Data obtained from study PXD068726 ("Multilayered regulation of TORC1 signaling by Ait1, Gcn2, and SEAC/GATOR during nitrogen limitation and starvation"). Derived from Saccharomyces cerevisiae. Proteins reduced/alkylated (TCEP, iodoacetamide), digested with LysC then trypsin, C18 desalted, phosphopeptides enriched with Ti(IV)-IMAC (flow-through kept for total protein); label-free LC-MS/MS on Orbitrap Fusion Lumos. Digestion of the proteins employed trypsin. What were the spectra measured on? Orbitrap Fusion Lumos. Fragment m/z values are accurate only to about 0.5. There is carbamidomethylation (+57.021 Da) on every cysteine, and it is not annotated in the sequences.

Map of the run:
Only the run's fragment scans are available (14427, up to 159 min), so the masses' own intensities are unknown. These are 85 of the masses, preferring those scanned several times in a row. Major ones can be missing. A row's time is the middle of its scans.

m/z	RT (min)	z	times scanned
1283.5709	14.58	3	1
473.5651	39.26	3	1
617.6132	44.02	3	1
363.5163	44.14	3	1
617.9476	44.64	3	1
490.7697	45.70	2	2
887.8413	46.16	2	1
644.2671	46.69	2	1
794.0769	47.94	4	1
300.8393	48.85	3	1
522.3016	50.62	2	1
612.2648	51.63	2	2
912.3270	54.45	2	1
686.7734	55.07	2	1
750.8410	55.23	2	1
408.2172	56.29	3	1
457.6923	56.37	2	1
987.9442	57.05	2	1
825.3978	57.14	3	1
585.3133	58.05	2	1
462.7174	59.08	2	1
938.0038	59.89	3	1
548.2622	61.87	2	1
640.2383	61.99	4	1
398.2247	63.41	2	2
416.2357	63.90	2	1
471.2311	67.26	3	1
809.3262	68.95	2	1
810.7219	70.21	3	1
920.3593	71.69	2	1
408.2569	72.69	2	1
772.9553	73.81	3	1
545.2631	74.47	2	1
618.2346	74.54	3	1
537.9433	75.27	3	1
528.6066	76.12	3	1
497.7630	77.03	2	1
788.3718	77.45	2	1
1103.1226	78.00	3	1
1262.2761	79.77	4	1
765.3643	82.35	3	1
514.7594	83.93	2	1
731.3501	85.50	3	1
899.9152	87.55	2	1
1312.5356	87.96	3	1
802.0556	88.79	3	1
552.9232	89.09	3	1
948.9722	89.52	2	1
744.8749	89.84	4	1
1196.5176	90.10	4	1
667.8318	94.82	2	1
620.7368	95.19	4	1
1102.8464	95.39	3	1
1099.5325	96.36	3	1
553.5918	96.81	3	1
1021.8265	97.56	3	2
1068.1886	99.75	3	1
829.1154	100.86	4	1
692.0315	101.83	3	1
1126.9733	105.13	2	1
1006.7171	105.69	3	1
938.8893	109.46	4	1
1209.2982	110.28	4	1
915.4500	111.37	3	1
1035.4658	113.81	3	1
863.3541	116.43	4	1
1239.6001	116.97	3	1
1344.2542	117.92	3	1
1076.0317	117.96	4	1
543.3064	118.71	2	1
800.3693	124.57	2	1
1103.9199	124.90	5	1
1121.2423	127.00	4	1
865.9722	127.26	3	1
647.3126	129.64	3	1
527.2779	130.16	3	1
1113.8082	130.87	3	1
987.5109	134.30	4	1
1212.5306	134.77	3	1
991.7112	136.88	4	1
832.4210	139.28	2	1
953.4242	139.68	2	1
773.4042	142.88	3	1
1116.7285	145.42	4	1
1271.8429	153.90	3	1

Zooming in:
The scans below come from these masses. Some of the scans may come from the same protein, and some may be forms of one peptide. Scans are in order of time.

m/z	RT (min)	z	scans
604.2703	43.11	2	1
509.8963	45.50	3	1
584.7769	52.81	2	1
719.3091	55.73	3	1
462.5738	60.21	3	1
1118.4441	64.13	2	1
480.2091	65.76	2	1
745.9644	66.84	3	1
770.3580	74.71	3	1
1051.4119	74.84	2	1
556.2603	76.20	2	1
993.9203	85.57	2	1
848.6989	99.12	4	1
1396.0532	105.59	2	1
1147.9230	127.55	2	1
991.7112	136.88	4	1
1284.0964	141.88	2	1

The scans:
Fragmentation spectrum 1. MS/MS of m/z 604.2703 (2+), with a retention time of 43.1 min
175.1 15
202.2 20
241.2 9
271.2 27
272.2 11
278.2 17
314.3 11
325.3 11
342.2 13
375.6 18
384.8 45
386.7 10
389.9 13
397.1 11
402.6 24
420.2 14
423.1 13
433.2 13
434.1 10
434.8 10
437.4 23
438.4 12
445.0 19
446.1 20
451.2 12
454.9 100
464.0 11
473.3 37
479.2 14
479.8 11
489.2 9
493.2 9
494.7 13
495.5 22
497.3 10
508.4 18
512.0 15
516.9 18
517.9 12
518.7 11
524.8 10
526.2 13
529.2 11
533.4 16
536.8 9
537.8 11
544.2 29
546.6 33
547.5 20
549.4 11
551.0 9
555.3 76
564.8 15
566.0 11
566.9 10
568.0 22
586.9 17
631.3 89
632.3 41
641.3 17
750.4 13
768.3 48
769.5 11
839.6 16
Peptide candidates:
- SNS(+79.97)AHSALNAR, probability 65%
- S(+79.97)NSAHSALNAR, probability 35%
Positional isomers that this scan does not fully resolve.
Peak identities (top candidate): [(175.1, "y1"), (473.3, "y4"), (544.2, "y5"), (631.3, "y6"), (768.3, "y7"), (384.8, "y7^2+"), (839.6, "y8"), (202.2, "b2"), (454.9, "y9-98^2+"), (271.2, "b3-98"), (423.1, "b4-17"), (479.2, "b5-98"), (342.2, "b4-98 or y3-18"), (750.4, "b8-98 or y7-18"), (555.3, "prec-98^2+"), (632.3, "y6 iso1"), (769.5, "y7 iso1")]

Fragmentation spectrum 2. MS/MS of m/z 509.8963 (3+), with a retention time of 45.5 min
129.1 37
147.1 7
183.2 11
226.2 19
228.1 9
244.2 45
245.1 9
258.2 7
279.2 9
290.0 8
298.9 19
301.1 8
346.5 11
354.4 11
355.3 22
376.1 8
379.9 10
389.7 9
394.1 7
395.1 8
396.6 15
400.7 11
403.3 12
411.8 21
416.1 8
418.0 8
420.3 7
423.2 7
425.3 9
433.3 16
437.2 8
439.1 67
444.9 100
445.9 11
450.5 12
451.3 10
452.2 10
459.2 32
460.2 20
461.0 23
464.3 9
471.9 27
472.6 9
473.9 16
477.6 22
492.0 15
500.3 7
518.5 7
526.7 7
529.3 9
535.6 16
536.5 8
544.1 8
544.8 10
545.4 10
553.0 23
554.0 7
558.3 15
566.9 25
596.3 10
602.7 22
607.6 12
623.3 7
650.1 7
Peptide candidates:
- KVS(+79.97)QES(+79.97)LHSQPK, probability 99%
Peak identities: [(147.1, "y1"), (244.2, "y2"), (459.2, "y4"), (596.3, "y5"), (439.1, "y7^2+"), (228.1, "b2"), (395.1, "b3"), (129.1, "y1-18"), (226.2, "y2-18"), (518.5, "y9-98^2+"), (425.3, "b4-98"), (418.0, "b7-98^2+"), (355.3, "y6^2+ or y3-17"), (477.6, "prec-98^3+")]

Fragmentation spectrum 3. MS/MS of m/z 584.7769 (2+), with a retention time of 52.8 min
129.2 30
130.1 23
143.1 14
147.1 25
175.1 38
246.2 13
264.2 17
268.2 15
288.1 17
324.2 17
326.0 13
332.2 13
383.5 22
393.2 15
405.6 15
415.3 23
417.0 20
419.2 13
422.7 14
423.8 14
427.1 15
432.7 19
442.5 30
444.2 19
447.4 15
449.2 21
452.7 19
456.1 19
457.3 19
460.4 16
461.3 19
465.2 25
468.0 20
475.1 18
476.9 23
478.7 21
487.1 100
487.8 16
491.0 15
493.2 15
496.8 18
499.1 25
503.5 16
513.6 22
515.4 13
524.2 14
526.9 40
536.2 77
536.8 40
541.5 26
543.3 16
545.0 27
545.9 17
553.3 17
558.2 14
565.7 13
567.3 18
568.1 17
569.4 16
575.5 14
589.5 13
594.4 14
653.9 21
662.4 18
Peptide candidates: no peptide assigned

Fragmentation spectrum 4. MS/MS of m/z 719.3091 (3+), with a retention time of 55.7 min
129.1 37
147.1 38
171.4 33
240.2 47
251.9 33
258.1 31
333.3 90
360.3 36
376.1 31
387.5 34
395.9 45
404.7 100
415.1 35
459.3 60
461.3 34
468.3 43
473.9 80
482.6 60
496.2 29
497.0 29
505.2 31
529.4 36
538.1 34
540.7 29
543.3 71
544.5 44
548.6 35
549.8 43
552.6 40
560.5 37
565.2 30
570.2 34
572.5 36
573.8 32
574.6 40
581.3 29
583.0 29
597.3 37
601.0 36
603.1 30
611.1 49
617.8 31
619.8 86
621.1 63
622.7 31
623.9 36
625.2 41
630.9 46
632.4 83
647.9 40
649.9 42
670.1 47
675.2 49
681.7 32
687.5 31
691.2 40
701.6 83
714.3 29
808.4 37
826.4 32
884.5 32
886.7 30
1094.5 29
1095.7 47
Peptide candidates:
- TRSNPHDSS(+79.97)PSYQDDLEK, probability 70%
- TRSNPHDS(+79.97)SPSYQDDLEK, probability 15%
- T(+79.97)RSNPHDSSPSYQDDLEK, probability 10%
Positional isomers that this scan does not fully resolve.
Peak identities (top candidate): [(147.1, "y1"), (1094.5, "y9"), (258.1, "b2"), (459.3, "b4"), (808.4, "b7"), (404.7, "b7^2+"), (623.9, "b11^2+"), (884.5, "b15^2+"), (129.1, "y1-18")]

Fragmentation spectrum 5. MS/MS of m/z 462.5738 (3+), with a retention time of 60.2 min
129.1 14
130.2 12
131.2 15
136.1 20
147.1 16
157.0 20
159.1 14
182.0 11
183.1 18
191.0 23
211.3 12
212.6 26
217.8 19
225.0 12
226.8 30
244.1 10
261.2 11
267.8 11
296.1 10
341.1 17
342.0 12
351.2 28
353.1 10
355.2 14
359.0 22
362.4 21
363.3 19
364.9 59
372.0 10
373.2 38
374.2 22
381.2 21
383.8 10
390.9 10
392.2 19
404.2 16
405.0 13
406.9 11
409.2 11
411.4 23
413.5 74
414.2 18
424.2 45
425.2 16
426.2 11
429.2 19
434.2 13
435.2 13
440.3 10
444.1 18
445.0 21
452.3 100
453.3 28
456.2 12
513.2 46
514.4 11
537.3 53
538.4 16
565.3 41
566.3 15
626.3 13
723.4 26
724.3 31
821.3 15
Peptide candidates:
- RHSAIPLGT(+79.97)PEK, probability 99%
Peak identities: [(147.1, "y1"), (373.2, "y3"), (724.3, "y6"), (821.3, "y7"), (411.4, "y7^2+"), (381.2, "b3"), (191.0, "b3^2+"), (452.3, "b4"), (226.8, "b4^2+"), (565.3, "b5"), (355.2, "y3-18"), (456.2, "y4-98"), (513.2, "y5-98"), (626.3, "y6-98"), (723.4, "y7-98"), (434.2, "b4-18"), (424.2, "a4"), (453.3, "b4 iso1"), (514.4, "y5-98 iso1"), (566.3, "b5 iso1")]

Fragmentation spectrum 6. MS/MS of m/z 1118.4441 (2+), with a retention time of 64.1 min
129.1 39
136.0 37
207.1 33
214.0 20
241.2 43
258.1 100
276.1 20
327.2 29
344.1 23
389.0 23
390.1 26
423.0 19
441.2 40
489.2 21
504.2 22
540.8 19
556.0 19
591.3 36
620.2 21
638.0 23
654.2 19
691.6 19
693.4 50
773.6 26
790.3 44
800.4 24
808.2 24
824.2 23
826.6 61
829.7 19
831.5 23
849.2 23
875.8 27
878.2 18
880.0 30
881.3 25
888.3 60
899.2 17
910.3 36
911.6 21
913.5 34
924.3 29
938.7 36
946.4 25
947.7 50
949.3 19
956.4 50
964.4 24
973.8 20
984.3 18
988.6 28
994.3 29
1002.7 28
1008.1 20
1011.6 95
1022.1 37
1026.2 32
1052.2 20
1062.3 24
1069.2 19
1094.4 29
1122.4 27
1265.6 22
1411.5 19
Peptide candidates:
- T(+79.97)RSNPHDSS(+79.97)PSYQDDLEK, probability 30%
- T(+79.97)RSNPHDSSPS(+79.97)YQDDLEK, probability 15%
- T(+79.97)RSNPHDS(+79.97)SPSYQDDLEK, probability 15%
- TRS(+79.97)NPHDSS(+79.97)PSYQDDLEK, probability 10%
- another sequence or form, probability 30%
Positional isomers that this scan does not fully resolve.
Peak identities (top candidate): [(276.1, "y2"), (389.0, "y3"), (504.2, "y4"), (910.3, "y7"), (1094.4, "y9"), (849.2, "y14^2+"), (888.3, "b7"), (620.2, "b10^2+"), (924.3, "b15^2+"), (129.1, "y1-18"), (327.2, "b3-98"), (441.2, "b4-98"), (790.3, "b7-98"), (136.0, "immonium Y")]

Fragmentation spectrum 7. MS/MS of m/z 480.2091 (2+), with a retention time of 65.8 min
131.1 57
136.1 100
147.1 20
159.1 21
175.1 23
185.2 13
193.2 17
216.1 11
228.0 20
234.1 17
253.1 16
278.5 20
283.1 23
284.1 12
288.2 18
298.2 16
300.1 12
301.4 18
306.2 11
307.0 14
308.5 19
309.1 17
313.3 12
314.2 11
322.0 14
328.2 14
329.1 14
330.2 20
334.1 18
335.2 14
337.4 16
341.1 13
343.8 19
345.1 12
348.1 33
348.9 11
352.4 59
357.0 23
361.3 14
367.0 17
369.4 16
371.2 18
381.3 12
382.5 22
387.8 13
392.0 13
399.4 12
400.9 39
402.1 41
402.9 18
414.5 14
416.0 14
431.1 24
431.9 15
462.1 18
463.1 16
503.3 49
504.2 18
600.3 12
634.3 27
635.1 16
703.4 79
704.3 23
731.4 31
Peptide candidates:
- SAS(+79.97)MTNLR, probability 98%
Peak identities: [(175.1, "y1"), (288.2, "y2"), (402.1, "y3"), (503.3, "y4"), (634.3, "y5"), (159.1, "b2"), (703.4, "y6-98"), (352.4, "y6-98^2+"), (228.0, "b3-98"), (131.1, "a2"), (504.2, "y4 iso1"), (704.3, "y6-98 iso1")]

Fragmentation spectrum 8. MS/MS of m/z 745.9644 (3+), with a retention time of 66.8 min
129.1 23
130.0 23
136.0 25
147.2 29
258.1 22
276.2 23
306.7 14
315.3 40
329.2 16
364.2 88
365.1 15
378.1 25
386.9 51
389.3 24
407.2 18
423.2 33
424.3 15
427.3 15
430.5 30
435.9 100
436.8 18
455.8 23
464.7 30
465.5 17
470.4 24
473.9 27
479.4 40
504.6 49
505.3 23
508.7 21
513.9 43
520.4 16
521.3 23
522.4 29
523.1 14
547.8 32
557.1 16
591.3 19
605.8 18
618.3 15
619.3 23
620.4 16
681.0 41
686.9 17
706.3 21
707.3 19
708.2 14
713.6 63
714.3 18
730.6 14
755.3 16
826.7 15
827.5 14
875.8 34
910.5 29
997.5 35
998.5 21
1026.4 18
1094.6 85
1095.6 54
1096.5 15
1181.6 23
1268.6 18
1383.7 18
Peptide candidates:
- T(+79.97)RS(+79.97)NPHDSSPSYQDDLEK, probability 99%
Peak identities: [(147.2, "y1"), (276.2, "y2"), (389.3, "y3"), (910.5, "y7"), (455.8, "y7^2+"), (997.5, "y8"), (1094.6, "y9"), (547.8, "y9^2+"), (1181.6, "y10"), (591.3, "y10^2+"), (1268.6, "y11"), (1383.7, "y12"), (427.3, "b6^2+"), (129.1, "y1-18"), (258.1, "y2-18"), (407.2, "b3-98"), (521.3, "b4-98"), (618.3, "b5-98"), (755.3, "b6-98"), (435.9, "b7-98^2+"), (479.4, "b8-98^2+"), (875.8, "b15-98^2+"), (619.3, "b4 or y5"), (713.6, "prec-98^3+"), (136.0, "immonium Y"), (998.5, "y8 iso1"), (1095.6, "y9 iso1")]

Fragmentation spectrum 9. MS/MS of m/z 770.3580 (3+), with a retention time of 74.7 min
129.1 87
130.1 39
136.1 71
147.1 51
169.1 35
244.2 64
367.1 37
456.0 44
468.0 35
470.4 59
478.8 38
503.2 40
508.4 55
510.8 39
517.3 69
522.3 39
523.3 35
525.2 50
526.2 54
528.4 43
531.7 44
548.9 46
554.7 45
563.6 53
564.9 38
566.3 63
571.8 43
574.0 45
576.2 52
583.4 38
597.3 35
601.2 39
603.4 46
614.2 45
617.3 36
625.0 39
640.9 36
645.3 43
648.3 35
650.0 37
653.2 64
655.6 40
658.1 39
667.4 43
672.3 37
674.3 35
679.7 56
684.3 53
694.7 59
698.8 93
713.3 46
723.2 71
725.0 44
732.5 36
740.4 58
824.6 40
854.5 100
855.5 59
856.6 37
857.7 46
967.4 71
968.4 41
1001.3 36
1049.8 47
Peptide candidates:
- IPAQHTKT(+79.97)GT(+79.97)FINSQGTGYK, probability 75%
- IPAQHT(+79.97)KTGT(+79.97)FINSQGTGYK, probability 15%
- IPAQHT(+79.97)KT(+79.97)GTFINSQGTGYK, probability 5%
Positional isomers that this scan does not fully resolve.
Peak identities (top candidate): [(147.1, "y1"), (367.1, "y3"), (468.0, "y4"), (525.2, "y5"), (653.2, "y6"), (740.4, "y7"), (854.5, "y8"), (967.4, "y9"), (648.3, "b6 or y11^2+"), (136.1, "immonium Y"), (855.5, "y8 iso1"), (968.4, "y9 iso1")]

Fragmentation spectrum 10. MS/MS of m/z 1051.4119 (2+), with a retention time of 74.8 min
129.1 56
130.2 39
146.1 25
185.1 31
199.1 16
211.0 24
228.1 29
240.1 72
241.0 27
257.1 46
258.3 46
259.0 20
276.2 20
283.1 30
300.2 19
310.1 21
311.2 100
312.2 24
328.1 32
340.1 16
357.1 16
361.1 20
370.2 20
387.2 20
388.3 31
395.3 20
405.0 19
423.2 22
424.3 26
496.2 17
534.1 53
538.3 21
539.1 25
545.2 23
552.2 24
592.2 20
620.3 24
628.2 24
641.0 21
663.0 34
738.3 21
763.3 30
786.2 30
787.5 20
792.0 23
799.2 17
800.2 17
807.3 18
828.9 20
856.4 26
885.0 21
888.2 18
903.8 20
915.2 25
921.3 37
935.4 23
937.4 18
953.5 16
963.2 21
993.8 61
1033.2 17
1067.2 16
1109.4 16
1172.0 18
Peptide candidates:
- QQAIDAS(+79.97)EEEEEEEEEK, probability 99%
Peak identities: [(276.2, "y2"), (405.0, "y3"), (534.1, "y4"), (663.0, "y5"), (921.3, "y7"), (738.3, "y11^2+"), (257.1, "b2"), (328.1, "b3"), (129.1, "y1-18"), (1033.2, "y8-17"), (240.1, "b2-17"), (310.1, "b3-18"), (311.2, "b3-17"), (423.2, "b4-18"), (538.3, "b5-18"), (539.1, "b5-17"), (300.2, "a3")]

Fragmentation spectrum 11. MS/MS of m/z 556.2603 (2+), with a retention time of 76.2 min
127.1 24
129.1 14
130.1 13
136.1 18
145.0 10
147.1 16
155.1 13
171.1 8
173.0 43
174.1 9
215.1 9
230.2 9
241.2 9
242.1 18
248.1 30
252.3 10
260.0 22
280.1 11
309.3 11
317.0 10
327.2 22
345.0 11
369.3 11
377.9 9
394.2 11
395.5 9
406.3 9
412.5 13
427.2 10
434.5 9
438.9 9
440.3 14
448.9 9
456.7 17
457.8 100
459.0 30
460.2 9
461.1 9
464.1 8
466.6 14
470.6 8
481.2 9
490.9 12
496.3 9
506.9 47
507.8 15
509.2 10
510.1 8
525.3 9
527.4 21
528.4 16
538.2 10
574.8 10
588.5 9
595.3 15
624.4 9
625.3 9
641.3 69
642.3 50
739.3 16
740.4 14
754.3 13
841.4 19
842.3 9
Peptide candidates:
- GDSLNS(+79.97)PLTK, probability 95%
Peak identities: [(147.1, "y1"), (248.1, "y2"), (625.3, "y5"), (739.3, "y6"), (173.0, "b2"), (260.0, "b3"), (129.1, "y1-18"), (230.2, "y2-18"), (641.3, "y6-98"), (841.4, "y8-98"), (242.1, "b3-18"), (145.0, "a2"), (506.9, "prec-98^2+"), (842.3, "y8-98 iso1")]

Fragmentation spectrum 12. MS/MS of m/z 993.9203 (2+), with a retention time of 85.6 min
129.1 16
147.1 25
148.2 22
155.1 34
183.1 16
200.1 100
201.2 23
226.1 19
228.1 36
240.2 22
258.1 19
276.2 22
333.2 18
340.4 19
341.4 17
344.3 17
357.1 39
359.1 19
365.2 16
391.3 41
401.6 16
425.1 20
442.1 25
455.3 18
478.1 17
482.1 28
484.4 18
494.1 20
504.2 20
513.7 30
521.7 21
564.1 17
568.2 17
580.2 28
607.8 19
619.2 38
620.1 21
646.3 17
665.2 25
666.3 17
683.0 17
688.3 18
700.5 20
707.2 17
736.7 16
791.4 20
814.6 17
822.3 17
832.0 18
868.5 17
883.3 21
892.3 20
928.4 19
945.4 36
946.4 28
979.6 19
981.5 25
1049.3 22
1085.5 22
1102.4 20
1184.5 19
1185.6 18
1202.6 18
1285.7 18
Peptide candidates:
- NLENDTTSS(+79.97)PTQDLDEK, probability 50%
- NLENDTT(+79.97)SSPTQDLDEK, probability 25%
- NLENDTTS(+79.97)SPTQDLDEK, probability 15%
- NLENDT(+79.97)TSSPTQDLDEK, probability 5%
Positional isomers that this scan does not fully resolve.
Peak identities (top candidate): [(147.1, "y1"), (276.2, "y2"), (391.3, "y3"), (504.2, "y4"), (619.2, "y5"), (945.4, "y8"), (228.1, "b2"), (357.1, "b3"), (129.1, "y1-18"), (258.1, "y2-18"), (928.4, "y8-17"), (1202.6, "y11-98"), (568.2, "b5-18"), (200.1, "a2"), (946.4, "y8 iso1")]

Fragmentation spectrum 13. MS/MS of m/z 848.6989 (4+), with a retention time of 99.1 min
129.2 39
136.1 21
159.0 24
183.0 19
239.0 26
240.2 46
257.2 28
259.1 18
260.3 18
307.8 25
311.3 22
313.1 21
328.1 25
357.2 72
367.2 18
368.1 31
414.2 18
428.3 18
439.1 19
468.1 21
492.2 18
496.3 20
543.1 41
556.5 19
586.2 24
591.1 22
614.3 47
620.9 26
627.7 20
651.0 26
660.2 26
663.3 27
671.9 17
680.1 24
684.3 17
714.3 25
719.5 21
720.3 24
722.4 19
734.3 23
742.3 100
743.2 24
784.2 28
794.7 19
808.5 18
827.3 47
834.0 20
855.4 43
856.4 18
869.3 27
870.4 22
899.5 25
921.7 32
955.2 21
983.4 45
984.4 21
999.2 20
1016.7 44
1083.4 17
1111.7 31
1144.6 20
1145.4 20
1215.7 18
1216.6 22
Peptide candidates:
- RQEEAQLQQQQAQLLQQQAQFQQQQPLK, probability 99%
Peak identities: [(260.3, "y2"), (357.2, "y3"), (1016.7, "y8"), (1144.6, "y9"), (1215.7, "y10"), (414.2, "b3"), (543.1, "b4"), (614.3, "b5"), (307.8, "b5^2+"), (742.3, "b6"), (855.4, "b7"), (428.3, "b7^2+"), (983.4, "b8"), (492.2, "b8^2+"), (1111.7, "b9"), (556.5, "b9^2+"), (684.3, "b11^2+"), (257.2, "a2"), (714.3, "a6"), (129.2, "a1 or y1-18"), (743.2, "b6 iso1"), (856.4, "b7 iso1"), (984.4, "b8 iso1")]

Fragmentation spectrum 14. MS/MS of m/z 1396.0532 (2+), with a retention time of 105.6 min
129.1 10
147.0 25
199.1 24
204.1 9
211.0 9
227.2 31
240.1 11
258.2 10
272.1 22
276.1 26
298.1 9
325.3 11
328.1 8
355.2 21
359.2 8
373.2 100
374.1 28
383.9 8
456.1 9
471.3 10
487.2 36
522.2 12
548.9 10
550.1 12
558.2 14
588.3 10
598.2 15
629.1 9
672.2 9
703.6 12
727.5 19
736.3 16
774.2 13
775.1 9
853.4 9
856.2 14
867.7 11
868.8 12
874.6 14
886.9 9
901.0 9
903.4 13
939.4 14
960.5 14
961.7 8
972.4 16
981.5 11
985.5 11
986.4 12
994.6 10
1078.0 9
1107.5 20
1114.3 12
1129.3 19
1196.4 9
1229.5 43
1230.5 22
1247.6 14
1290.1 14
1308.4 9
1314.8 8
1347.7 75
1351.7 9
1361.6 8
Peptide candidates:
- DREQS(+79.97)EEEEDIEDFGESEANPEK, probability 99%
Peak identities: [(147.0, "y1"), (276.1, "y2"), (487.2, "y4"), (558.2, "y5"), (774.2, "y7"), (903.4, "y8"), (960.5, "y9"), (1107.5, "y10"), (1351.7, "y12"), (272.1, "b2"), (129.1, "y1-18"), (258.2, "y2-18"), (355.2, "y3-18"), (383.9, "b3-17"), (598.2, "b5-98"), (1229.5, "b10-98"), (736.3, "b12-98^2+"), (373.2, "y3 or a3"), (1230.5, "b10-98 iso1")]

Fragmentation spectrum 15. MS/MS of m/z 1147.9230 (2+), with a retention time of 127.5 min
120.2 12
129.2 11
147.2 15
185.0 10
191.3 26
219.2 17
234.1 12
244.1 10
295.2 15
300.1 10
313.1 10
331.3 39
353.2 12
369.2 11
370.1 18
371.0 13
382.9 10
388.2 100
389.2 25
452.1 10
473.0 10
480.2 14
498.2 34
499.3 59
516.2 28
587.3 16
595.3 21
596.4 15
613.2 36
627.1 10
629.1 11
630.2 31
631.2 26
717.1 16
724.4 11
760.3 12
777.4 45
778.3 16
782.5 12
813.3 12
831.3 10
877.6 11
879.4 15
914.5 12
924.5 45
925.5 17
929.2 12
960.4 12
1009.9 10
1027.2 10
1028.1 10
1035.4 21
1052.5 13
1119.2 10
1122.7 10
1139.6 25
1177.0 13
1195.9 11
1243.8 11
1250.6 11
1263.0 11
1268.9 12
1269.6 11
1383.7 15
Peptide candidates:
- FADS(+79.97)DS(+79.97)EDESQFFNQGPSK, probability 99%
Peak identities: [(147.2, "y1"), (234.1, "y2"), (331.3, "y3"), (388.2, "y4"), (516.2, "y5"), (630.2, "y6"), (777.4, "y7"), (924.5, "y8"), (1052.5, "y9"), (1139.6, "y10"), (1383.7, "y12"), (219.2, "b2"), (1027.2, "b8"), (129.2, "y1-18"), (499.3, "y5-17"), (1250.6, "y11-18"), (929.2, "b8-98"), (191.3, "a2"), (389.2, "y4 iso1"), (778.3, "y7 iso1"), (925.5, "y8 iso1")]

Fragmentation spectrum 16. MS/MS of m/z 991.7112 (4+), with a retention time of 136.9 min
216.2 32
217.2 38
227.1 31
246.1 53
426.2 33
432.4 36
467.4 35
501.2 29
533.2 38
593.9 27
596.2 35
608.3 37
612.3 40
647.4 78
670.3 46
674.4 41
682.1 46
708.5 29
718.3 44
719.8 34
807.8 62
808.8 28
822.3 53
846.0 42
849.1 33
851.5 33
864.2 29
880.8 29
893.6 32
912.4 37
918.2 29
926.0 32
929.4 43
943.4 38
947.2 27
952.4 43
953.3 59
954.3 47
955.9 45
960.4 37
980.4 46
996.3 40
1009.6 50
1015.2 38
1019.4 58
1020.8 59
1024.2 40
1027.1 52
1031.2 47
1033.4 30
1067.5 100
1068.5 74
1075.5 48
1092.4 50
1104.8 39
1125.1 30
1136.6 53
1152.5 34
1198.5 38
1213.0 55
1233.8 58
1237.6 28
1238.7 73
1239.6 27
Peptide candidates:
- QTRT(+79.97)GNQS(+79.97)ISDKYSDLNTLLATGTGIDTFGNTGEAR selected as M+1, probability 5%
- QT(+79.97)RTGNQS(+79.97)ISDKYSDLNTLLATGTGIDTFGNTGEAR selected as M+1, probability 5%
- QT(+79.97)RT(+79.97)GNQSISDKYSDLNTLLATGTGIDTFGNTGEAR selected as M+1, probability 5%
- QTRT(+79.97)GNQSIS(+79.97)DKYSDLNTLLATGTGIDTFGNTGEAR selected as M+1, probability 5%
- another sequence or form, probability 80%
Positional isomers that this scan does not fully resolve.
Peak identities (top candidate): [(246.1, "y2"), (432.4, "y4"), (533.2, "y5"), (647.4, "y6"), (851.5, "y8"), (952.4, "y9"), (1067.5, "y10"), (1237.6, "y12"), (1033.4, "b8"), (864.2, "b14^2+"), (1198.5, "b20^2+"), (1068.5, "y10 iso1")]

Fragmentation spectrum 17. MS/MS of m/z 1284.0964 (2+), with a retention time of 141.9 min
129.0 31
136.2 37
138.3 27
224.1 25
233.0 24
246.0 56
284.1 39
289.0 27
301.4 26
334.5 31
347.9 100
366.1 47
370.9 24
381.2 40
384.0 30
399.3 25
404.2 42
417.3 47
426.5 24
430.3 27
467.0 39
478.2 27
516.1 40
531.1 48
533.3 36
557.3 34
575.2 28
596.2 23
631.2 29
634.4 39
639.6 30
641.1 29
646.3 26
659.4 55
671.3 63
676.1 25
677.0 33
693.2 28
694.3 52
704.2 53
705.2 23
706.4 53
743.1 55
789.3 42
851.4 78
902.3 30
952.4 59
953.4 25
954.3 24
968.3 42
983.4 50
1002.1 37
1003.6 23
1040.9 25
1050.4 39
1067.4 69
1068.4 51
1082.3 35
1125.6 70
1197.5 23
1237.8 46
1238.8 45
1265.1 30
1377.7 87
Peptide candidates:
- YSDLNT(+79.97)LLATGTGIDTFGNTGEAR, probability 40%
- YSDLNTLLATGT(+79.97)GIDTFGNTGEAR, probability 20%
- YS(+79.97)DLNTLLATGTGIDTFGNTGEAR, probability 15%
- YSDLNTLLAT(+79.97)GTGIDTFGNTGEAR, probability 15%
Positional isomers that this scan does not fully resolve.
Peak identities (top candidate): [(246.0, "y2"), (533.3, "y5"), (704.2, "y7"), (851.4, "y8"), (952.4, "y9"), (1067.4, "y10"), (366.1, "b3"), (233.0, "b2-18"), (575.2, "b5-18"), (789.3, "b7-98"), (902.3, "b8-98"), (983.4, "b8-17"), (705.2, "y7 iso1"), (953.4, "y9 iso1"), (1068.4, "y10 iso1")]

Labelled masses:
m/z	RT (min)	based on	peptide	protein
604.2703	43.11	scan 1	SNS(+79.97)AHSALNAR (site uncertain)	SEG1
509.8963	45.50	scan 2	KVS(+79.97)QES(+79.97)LHSQPK	SEG1
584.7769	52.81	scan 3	unlabelled	-
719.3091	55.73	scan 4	TRSNPHDSS(+79.97)PSYQDDLEK (site uncertain)	ENT2
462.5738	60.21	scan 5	RHSAIPLGT(+79.97)PEK	SEG1
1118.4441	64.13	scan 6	T(+79.97)RSNPHDSS(+79.97)PSYQDDLEK (only a guess)	ENT2, if the peptide is right
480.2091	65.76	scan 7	SAS(+79.97)MTNLR	SEG1
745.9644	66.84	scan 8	T(+79.97)RS(+79.97)NPHDSSPSYQDDLEK	ENT2
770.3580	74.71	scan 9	IPAQHTKT(+79.97)GT(+79.97)FINSQGTGYK (site uncertain)	ENT2
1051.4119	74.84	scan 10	QQAIDAS(+79.97)EEEEEEEEEK	IOC4
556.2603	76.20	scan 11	GDSLNS(+79.97)PLTK	SEG1
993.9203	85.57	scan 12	NLENDTTSS(+79.97)PTQDLDEK (site uncertain)	SEG1
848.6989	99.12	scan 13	RQEEAQLQQQQAQLLQQQAQFQQQQPLK	ENT2
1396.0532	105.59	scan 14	DREQS(+79.97)EEEEDIEDFGESEANPEK	IOC4
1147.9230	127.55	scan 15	FADS(+79.97)DS(+79.97)EDESQFFNQGPSK	SEG1
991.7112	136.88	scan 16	QTRT(+79.97)GNQS(+79.97)ISDKYSDLNTLLATGTGIDTFGNTGEAR selected as M+1 (only a guess)	ENT2, if the peptide is right
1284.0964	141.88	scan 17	YSDLNT(+79.97)LLATGTGIDTFGNTGEAR (site uncertain)	ENT2

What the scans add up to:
- Scans 1, 2, 5, 7, 11, 12 and 15: 7 peptides of Eisosome protein SEG1 (SEG1, Q04279). These scans cover residues 46-53, 95-104, 215-225, 233-244, 442-458, 667-678 and 813-831 of its 960 residues.
- Scans 4, 8, 9, 13 and 17: 4 peptides of Epsin-2 (ENT2, Q05785). These scans cover residues 165-182, 399-426 and 439-482 of its 613 residues. Scans 6 and 16 may belong here too.
- Scans 10 and 14: 2 peptides of ISWI one complex protein 4 (IOC4, Q04213). These scans cover residues 69-91 and 236-252 of its 475 residues.